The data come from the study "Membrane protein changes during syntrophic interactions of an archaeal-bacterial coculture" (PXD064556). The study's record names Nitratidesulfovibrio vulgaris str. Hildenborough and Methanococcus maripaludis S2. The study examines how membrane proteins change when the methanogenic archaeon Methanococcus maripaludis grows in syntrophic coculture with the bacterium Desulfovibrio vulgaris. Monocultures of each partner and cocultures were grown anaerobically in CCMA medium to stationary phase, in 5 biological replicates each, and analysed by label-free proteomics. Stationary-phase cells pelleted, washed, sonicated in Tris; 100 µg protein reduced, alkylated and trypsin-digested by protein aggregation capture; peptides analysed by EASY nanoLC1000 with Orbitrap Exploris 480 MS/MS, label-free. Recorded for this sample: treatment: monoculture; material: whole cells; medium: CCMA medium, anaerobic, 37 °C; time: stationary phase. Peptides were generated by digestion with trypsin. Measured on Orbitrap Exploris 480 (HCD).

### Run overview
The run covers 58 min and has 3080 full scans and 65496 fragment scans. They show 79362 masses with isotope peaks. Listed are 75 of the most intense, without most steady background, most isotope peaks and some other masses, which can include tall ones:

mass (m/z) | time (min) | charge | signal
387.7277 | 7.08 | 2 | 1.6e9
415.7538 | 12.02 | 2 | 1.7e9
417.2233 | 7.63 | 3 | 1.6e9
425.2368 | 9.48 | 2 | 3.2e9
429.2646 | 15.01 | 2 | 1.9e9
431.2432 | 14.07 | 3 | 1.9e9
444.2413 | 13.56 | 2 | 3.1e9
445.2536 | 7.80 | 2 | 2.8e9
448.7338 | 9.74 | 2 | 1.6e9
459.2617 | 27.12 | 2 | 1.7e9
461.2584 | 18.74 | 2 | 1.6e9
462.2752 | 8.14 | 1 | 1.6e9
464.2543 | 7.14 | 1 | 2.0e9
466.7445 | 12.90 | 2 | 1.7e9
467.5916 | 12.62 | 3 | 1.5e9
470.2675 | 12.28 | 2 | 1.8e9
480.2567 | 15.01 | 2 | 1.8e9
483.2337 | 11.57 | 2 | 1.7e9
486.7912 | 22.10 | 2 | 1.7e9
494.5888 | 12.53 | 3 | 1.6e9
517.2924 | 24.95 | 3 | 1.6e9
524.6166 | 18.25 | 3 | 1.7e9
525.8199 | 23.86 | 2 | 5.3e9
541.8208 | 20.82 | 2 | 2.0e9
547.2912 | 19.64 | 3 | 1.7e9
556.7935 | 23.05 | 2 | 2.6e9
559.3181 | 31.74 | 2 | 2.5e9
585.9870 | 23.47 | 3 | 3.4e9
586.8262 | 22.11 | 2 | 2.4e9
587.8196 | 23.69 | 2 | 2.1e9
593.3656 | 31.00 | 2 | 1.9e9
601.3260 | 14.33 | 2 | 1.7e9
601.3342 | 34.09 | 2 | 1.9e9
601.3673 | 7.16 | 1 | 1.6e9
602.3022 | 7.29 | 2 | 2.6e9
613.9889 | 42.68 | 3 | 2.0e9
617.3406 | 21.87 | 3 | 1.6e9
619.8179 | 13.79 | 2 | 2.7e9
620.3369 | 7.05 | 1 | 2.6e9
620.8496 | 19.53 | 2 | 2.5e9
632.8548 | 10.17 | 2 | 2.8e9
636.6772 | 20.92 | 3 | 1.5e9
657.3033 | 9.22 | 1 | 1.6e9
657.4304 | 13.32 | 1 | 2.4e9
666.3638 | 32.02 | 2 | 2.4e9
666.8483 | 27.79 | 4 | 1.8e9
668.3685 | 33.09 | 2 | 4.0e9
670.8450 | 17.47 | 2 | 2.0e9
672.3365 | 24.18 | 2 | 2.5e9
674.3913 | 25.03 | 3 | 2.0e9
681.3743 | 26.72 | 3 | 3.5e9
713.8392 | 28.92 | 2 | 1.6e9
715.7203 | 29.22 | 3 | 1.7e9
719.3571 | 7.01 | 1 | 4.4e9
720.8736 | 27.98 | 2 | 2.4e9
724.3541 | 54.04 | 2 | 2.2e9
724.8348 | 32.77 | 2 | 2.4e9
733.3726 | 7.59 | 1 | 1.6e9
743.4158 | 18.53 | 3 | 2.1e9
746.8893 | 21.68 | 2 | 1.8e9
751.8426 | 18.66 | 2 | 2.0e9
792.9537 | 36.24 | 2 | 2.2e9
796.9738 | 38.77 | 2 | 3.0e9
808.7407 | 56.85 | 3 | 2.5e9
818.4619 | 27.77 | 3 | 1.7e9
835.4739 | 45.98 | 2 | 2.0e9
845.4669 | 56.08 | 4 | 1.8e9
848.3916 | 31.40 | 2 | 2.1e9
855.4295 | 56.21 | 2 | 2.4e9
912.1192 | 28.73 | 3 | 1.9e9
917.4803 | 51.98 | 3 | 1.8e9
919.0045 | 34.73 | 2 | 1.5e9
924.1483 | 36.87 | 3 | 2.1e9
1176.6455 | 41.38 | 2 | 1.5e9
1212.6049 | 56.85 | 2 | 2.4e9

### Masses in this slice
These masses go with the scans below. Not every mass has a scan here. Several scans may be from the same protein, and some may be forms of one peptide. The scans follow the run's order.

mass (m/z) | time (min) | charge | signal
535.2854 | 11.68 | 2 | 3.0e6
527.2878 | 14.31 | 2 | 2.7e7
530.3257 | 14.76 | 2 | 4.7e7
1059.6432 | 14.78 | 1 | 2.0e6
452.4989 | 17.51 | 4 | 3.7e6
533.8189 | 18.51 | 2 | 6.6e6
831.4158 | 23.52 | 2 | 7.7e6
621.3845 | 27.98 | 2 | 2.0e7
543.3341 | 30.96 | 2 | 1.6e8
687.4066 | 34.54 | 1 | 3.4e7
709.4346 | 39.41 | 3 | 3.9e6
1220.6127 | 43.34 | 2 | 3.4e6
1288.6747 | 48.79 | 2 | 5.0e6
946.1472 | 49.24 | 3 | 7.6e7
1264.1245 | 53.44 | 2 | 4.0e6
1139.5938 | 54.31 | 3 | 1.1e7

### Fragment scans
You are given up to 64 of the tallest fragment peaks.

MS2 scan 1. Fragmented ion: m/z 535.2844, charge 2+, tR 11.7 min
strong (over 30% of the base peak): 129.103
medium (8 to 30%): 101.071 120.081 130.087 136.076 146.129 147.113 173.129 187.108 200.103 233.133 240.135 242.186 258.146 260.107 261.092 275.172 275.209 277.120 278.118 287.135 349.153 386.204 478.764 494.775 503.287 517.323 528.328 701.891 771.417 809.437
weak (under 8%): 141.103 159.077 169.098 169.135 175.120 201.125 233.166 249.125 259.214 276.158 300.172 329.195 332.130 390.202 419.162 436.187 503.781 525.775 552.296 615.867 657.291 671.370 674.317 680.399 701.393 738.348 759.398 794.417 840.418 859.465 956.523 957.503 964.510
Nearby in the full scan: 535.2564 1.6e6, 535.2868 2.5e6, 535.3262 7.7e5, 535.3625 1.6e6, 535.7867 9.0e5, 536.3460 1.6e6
Rank 1: M[Oxidation]IEKYIEK
Probability: 90%
Protein: Conserved hypothetical archaeal protein (MMP0059, Q6M158)
Peak identities:
y1-H2O: 129.10
y1-NH3: 130.09
imm Y: 136.08
y1: 147.11
a2: 233.13
y2-H2O: 258.15
y2: 276.16
p-CH4SO++: 503.29
y4: 552.30
y5: 680.40
b6: 794.42
y6: 809.44

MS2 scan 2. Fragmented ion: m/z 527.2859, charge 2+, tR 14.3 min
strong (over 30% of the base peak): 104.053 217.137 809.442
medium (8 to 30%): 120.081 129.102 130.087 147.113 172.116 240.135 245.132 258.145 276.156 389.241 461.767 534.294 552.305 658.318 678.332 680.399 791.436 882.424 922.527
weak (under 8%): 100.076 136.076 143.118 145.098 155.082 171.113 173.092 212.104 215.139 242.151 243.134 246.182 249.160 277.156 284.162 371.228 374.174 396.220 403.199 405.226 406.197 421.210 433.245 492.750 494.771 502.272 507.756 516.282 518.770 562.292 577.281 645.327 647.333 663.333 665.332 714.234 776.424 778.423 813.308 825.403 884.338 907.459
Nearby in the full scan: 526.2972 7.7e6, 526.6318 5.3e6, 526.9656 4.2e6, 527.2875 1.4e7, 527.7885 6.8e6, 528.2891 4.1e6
Compared with scan 1, the neutral mass is about 16.00 Da lighter. Shared peaks include scan 1's y1, y2, y4, y5 and y6. Shifted by that mass: scan 1's b6 to 778.42.
Rank 1: MIEKYIEK
Probability: 99%
Protein: Conserved hypothetical archaeal protein (MMP0059, Q6M158)
Peak identities:
imm M: 104.05
y1-H2O: 129.10
y1-NH3: 130.09
imm Y: 136.08
y1: 147.11
IE-CO internal: 215.14
a2: 217.14
IE internal: 243.13
b2: 245.13
YI-CO internal: 249.16
y2-H2O: 258.15
y2: 276.16
YI internal: 277.16
y3-H2O: 371.23
b3: 374.17
y3: 389.24
y6-H2O++: 396.22
EKY-H2O internal: 403.20
y6++: 405.23
YIE internal: 406.20
EKY internal: 421.21
y7++: 461.77
b4: 502.27
p-NH3++: 518.77
y4-H2O: 534.29
y4: 552.31
b5: 665.33
y5: 680.40
b6: 778.42
y6-H2O: 791.44
y6: 809.44
b7: 907.46
y7: 922.53

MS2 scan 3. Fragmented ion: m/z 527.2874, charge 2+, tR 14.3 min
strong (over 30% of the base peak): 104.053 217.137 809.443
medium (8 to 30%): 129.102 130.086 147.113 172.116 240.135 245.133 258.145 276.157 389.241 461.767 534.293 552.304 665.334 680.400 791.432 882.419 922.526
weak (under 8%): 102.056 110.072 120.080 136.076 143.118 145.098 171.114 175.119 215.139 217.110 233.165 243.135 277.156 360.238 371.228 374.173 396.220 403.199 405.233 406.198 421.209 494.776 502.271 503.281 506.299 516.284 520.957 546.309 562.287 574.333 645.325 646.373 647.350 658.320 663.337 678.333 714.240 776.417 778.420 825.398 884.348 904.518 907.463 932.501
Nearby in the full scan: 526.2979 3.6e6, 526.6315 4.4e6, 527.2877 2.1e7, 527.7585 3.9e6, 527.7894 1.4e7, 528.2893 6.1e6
The same precursor as scan 2 and at about the same time. Shared peaks include that scan's y1, y2, y3, y4, y5, y6, y7 and y7++.
Rank 1: MIEKYIEK
Probability: 99%
Protein: Conserved hypothetical archaeal protein (MMP0059, Q6M158)
Peak identities:
imm E: 102.06
imm M: 104.05
y1-H2O: 129.10
y1-NH3: 130.09
imm Y: 136.08
y1: 147.11
IE-CO internal: 215.14
a2: 217.14
IE internal: 243.14
b2: 245.13
y2-H2O: 258.15
y2: 276.16
YI internal: 277.16
y3-H2O: 371.23
b3: 374.17
y3: 389.24
y6-H2O++: 396.22
EKY-H2O internal: 403.20
YIE internal: 406.20
EKY internal: 421.21
y7++: 461.77
b4: 502.27
y4-H2O: 534.29
y4: 552.30
b5: 665.33
y5: 680.40
b6: 778.42
y6-H2O: 791.43
y6: 809.44
y7-H2O: 904.52
b7: 907.46
y7: 922.53

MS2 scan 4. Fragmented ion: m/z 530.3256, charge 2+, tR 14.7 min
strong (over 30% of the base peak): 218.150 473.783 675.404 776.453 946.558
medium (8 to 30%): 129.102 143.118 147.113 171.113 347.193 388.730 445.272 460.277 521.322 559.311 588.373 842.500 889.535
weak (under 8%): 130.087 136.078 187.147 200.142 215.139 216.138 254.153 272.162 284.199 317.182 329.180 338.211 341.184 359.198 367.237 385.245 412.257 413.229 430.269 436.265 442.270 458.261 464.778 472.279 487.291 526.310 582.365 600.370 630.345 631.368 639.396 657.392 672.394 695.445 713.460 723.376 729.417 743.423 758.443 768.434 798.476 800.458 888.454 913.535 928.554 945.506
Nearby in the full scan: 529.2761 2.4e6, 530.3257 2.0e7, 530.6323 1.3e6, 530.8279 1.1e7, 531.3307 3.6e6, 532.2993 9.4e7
Rank 1: LGITSKIEAK
Probability: 99%
Protein: Conserved hypothetical archaeal protein (MMP0059, Q6M158)
Peak identities:
y1-H2O: 129.10
y1-NH3: 130.09
a2: 143.12
y1: 147.11
b2: 171.11
IT internal: 215.14
y2: 218.15
GIT internal: 272.16
b3: 284.20
TSK internal: 317.18
y3-H2O: 329.18
y3: 347.19
b4-H2O: 367.24
b4: 385.25
y7++: 388.73
ITSK internal: 430.27
y8-H2O++: 436.27
y4-H2O: 442.27
y8++: 445.27
SKIE internal: 458.26
y4: 460.28
y9-H2O++: 464.78
b5: 472.28
y9++: 473.78
p-H2O++: 521.32
b6-H2O: 582.37
y5: 588.37
b6: 600.37
y6-H2O: 657.39
y6: 675.40
b7-H2O: 695.45
b7: 713.46
y7-H2O: 758.44
y7: 776.45
b8: 842.50
y8: 889.54
b9: 913.54
y9-H2O: 928.55
y9: 946.56
Probably co-isolated: KHGISAEVEIIHTR/3 at m/z 530.63, with y3 413.23, y4 526.31, y5 639.40, b7 723.38, y6 768.43

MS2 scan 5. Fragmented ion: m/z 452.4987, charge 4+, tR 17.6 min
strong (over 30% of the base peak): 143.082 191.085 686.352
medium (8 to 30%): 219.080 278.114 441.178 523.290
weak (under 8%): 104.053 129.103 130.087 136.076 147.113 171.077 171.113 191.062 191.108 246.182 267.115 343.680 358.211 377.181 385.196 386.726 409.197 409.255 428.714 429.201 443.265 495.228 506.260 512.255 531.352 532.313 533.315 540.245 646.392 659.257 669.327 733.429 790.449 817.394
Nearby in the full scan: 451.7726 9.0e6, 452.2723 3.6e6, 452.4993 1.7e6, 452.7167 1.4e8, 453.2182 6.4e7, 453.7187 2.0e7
Rank 1: no reliable match

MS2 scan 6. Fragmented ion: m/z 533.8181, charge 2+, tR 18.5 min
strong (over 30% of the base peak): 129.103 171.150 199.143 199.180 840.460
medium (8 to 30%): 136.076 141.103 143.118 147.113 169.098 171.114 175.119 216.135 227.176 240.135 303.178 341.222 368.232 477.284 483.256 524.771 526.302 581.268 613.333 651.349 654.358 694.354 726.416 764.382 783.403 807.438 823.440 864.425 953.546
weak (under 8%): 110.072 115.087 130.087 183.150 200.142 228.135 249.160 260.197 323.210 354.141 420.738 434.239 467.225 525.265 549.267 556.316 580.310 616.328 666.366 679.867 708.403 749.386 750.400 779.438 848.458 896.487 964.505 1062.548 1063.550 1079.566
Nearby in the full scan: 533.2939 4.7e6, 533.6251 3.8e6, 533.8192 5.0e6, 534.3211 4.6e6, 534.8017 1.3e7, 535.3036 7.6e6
Rank 1: IINLSHEIK
Probability: 99%
Protein: Kynurenine formamidase (MMP0128, Q6M0Z0)
Peak identities:
imm H: 110.07
y1-H2O: 129.10
y1-NH3: 130.09
y1: 147.11
a2: 199.18
b2: 227.18
y2: 260.20
b3-H2O: 323.21
b3: 341.22
SHE internal: 354.14
y7++: 420.74
LSHE internal: 467.23
y4: 526.30
y5: 613.33
y6-H2O: 708.40
y6: 726.42
b7: 807.44
y7-NH3: 823.44
y7: 840.46
y8: 953.55

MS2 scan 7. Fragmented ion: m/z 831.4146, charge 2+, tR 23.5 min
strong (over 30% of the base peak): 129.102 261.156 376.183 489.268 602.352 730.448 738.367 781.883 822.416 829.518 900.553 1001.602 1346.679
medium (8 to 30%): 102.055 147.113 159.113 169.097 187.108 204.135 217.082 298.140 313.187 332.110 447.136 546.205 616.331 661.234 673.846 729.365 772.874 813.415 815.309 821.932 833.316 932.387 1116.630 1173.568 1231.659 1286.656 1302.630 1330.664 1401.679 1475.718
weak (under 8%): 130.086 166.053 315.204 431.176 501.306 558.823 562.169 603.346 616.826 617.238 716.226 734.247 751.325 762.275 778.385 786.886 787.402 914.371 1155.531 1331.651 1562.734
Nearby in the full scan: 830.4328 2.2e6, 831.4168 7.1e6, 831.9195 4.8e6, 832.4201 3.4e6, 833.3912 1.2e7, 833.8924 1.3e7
Rank 1: unknown

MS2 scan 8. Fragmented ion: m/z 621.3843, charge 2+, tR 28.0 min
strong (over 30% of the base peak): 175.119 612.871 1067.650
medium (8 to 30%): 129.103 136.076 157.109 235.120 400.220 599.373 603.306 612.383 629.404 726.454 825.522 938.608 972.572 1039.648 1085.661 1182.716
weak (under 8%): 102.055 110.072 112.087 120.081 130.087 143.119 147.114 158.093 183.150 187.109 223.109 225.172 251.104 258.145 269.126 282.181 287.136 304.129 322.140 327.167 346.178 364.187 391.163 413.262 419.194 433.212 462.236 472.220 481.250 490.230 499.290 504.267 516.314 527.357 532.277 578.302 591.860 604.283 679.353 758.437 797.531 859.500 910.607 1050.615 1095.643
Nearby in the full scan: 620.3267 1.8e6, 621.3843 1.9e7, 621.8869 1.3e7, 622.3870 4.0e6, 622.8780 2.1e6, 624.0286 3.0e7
Rank 1: RLLTEIVLER
Probability: 99%
Protein: Conserved hypothetical archaeal protein (MMP0059, Q6M158)
Peak identities:
imm E: 102.06
imm R-NH3: 112.09
y1-H2O: 157.11
y1-NH3: 158.09
y1: 175.12
y2-NH3: 287.14
y3-NH3: 400.22
b7++: 413.26
y4-NH3: 499.29
y4: 516.31
p-H2O++: 612.38
p-NH3++: 612.87
y5: 629.40
b6: 726.45
y6: 758.44
a7: 797.53
b7: 825.52
y7: 859.50
a8: 910.61
b8: 938.61
y8: 972.57
a9: 1039.65
b9-NH3: 1050.62
b9: 1067.65
y9: 1085.66

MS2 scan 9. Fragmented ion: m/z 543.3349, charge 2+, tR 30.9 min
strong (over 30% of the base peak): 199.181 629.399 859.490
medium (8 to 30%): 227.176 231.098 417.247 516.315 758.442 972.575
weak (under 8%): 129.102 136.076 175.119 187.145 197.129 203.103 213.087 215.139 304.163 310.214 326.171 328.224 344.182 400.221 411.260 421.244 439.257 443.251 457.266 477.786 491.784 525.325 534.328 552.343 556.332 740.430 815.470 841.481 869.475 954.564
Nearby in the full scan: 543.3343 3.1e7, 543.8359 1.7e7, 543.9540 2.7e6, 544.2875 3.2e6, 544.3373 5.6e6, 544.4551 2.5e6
Compared with scan 8, the neutral mass is about 156.10 Da lighter. Recurring here: that scan's y1, y4, y5, y6, y7 and y8.
Rank 1: LLTEIVLER
Probability: 99%
Protein: Conserved hypothetical archaeal protein (MMP0059, Q6M158)
Peak identities:
y1: 175.12
LT-CO internal: 187.15
LT-H2O internal: 197.13
a2: 199.18
TE-CO internal: 203.10
TE-H2O internal: 213.09
LT internal: 215.14
b2: 227.18
TE internal: 231.10
y2: 304.16
b3-H2O: 310.21
LTE-H2O internal: 326.17
b3: 328.22
LTE internal: 344.18
y3-NH3: 400.22
y3: 417.25
y7-H2O++: 421.24
b4-H2O: 439.26
TEIV internal: 443.25
b4: 457.27
y8-H2O++: 477.79
y4: 516.32
p-H2O++: 534.33
b5-H2O: 552.34
y5: 629.40
y6-H2O: 740.43
y6: 758.44
y7-H2O: 841.48
y7: 859.49
y8-H2O: 954.56
y8: 972.58

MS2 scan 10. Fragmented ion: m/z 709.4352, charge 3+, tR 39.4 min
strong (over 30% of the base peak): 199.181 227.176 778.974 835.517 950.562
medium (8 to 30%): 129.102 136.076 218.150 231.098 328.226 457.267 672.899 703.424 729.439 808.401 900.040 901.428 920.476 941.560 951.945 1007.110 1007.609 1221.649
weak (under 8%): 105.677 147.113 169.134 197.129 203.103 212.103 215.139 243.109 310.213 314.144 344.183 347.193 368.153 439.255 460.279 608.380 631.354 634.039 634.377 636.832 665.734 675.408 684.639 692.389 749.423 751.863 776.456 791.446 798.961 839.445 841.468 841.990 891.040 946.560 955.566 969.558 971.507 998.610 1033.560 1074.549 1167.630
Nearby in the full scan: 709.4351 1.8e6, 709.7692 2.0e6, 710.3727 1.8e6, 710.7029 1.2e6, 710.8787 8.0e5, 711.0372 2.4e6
Against scan 9, this peptide measures about 1040.63 Da heavier. Shared peaks include scan 9's b2, b3 and b4.
Rank 1: LLTEIVLERLGITSKIEAK
Probability: 99%
Protein: Conserved hypothetical archaeal protein (MMP0059, Q6M158)
Peak identities:
y1-H2O: 129.10
y1: 147.11
LT-H2O internal: 197.13
a2: 199.18
TE-CO internal: 203.10
LT internal: 215.14
y2: 218.15
b2: 227.18
TE internal: 231.10
b3-H2O: 310.21
b3: 328.23
LTE internal: 344.18
y3: 347.19
b4-H2O: 439.26
b4: 457.27
y4: 460.28
y11++: 608.38
y12++: 672.90
y6: 675.41
p-H2O+++: 703.42
y13++: 729.44
y7: 776.46
y14++: 778.97
y15++: 835.52
y16-H2O++: 891.04
y16++: 900.04
y17-H2O++: 941.56
y9: 946.56
y17++: 950.56
y18++: 1007.11
y18++ iso1: 1007.61

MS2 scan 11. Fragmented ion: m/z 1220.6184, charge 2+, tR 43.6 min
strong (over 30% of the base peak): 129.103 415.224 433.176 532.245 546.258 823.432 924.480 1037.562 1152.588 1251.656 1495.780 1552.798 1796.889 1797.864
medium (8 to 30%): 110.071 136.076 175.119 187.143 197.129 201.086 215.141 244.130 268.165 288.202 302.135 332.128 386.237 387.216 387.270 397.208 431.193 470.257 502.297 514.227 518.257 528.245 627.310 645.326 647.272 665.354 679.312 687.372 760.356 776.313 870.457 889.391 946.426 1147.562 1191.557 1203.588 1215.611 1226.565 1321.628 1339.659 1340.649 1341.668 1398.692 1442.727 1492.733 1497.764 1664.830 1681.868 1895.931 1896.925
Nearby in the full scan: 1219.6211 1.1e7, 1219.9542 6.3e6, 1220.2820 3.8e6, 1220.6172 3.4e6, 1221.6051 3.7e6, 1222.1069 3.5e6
Rank 1: unidentified
Part of the spectrum fits: ITAEMVDEGPFVDITGTYDVIR/2 at m/z 1221.10, with y1 175.12, b2 215.14, y2 288.20, y3 387.27, y4 502.30, b5 546.26, b6 645.33, b7 760.36, y7 823.43, b8 889.39, y8 924.48, y9 1037.56, y10 1152.59, y11 1251.66, y13 1495.78, y14 1552.80, y17 1895.93

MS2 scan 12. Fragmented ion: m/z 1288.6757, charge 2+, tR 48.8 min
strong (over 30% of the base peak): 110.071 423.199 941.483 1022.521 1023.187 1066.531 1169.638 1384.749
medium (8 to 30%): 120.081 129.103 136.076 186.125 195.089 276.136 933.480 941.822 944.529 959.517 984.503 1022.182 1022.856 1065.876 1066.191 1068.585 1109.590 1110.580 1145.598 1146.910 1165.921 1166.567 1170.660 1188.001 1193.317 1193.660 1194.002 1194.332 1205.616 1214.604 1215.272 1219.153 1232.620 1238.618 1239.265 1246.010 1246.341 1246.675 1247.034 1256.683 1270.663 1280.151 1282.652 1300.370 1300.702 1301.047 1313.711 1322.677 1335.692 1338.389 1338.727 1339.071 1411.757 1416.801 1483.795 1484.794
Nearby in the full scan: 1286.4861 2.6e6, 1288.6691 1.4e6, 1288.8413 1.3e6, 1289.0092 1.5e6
Rank 1: not identified

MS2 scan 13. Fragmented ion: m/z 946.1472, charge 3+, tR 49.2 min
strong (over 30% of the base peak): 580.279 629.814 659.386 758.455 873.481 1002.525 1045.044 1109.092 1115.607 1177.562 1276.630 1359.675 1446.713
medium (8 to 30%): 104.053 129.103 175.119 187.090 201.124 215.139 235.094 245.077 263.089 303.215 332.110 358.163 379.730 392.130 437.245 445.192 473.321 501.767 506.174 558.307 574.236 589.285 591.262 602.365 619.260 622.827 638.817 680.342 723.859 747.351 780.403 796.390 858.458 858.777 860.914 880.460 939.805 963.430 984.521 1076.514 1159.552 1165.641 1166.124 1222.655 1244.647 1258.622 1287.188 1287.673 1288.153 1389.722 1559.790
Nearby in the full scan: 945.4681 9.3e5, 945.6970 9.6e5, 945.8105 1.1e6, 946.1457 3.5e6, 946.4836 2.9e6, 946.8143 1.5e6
Rank 1: no confident match
Part of the spectrum fits: MMENLKSEITVLSDELEDVGEGLKR/3 at m/z 945.81, with y1 175.12, b2 263.09, y2 303.22, b3 392.13, y4 473.32, b4 506.17, y5 602.37, b5 619.26, y6 659.39, b6 747.35, y7 758.46, y8 873.48, b8 963.43, y9 1002.53, b9 1076.51, y10 1115.61, b10 1177.56, y11 1244.65, b11 1276.63, y12 1359.68, y13 1446.71, y14 1559.79

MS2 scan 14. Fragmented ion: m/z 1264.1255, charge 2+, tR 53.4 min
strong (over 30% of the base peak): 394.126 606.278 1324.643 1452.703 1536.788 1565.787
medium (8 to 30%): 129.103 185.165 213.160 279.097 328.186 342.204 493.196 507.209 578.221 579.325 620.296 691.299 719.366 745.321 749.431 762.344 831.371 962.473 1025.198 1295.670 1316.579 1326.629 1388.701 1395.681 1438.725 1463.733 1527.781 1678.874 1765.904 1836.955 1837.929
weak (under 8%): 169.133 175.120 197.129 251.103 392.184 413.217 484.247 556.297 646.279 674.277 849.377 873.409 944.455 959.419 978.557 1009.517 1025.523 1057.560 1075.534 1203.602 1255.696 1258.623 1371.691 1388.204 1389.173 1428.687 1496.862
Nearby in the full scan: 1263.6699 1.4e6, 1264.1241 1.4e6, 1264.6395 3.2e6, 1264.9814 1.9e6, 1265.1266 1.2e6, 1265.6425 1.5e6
Rank 1: unidentified

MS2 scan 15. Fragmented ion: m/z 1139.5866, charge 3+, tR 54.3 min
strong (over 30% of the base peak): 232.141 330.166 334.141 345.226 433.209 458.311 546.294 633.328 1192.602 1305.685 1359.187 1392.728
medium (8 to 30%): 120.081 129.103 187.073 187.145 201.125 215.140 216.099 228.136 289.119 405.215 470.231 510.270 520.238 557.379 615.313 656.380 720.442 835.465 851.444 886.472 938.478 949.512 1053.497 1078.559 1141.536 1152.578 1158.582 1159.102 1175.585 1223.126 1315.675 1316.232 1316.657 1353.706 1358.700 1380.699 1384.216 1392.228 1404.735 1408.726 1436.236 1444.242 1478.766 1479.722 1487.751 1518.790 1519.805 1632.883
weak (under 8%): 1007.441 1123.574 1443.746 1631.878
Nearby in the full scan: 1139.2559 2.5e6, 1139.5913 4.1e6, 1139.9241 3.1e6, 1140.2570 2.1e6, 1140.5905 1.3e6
Rank 1: no confident match
Part of the spectrum fits: DAFVISPGVGAQGGNLSDVLNVLNENDYVIIGR/3 at m/z 1139.25, with b2 187.07, y2 232.14, b3 334.14, y3 345.23, b4 433.21, y4 458.31, b5 546.29, y5 557.38, b6 633.33, y6 720.44, y7 835.47, b9 886.47, y8 949.51, y9 1078.56, y10 1192.60, y11 1305.69, y13 1518.79, y14 1631.88

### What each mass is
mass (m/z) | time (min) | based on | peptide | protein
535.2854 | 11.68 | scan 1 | M[Oxidation]IEKYIEK | Conserved hypothetical archaeal protein (Q6M158)
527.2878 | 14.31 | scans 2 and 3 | MIEKYIEK | Conserved hypothetical archaeal protein (Q6M158)
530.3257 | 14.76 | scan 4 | LGITSKIEAK | Conserved hypothetical archaeal protein (Q6M158)
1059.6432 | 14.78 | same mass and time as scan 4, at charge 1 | LGITSKIEAK | Conserved hypothetical archaeal protein (Q6M158)
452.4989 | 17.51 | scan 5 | no label | -
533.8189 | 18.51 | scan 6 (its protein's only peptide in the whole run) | IINLSHEIK | Kynurenine formamidase (Q6M0Z0) (rests on one peptide)
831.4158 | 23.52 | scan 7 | no label | -
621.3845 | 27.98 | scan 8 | RLLTEIVLER | Conserved hypothetical archaeal protein (Q6M158)
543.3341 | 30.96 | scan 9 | LLTEIVLER | Conserved hypothetical archaeal protein (Q6M158)
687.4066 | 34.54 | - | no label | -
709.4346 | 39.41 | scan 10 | LLTEIVLERLGITSKIEAK | Conserved hypothetical archaeal protein (Q6M158)
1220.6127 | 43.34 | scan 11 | no label | -
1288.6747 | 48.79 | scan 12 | no label | -
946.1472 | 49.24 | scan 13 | no label | -
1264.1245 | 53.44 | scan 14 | no label | -
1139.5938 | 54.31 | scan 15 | no label | -

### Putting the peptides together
- Scans 1, 2, 3, 4, 8, 9 and 10: 5 peptides of Conserved hypothetical archaeal protein (MMP0059, Q6M158). These scans cover residues 109-136 of its 140 residues.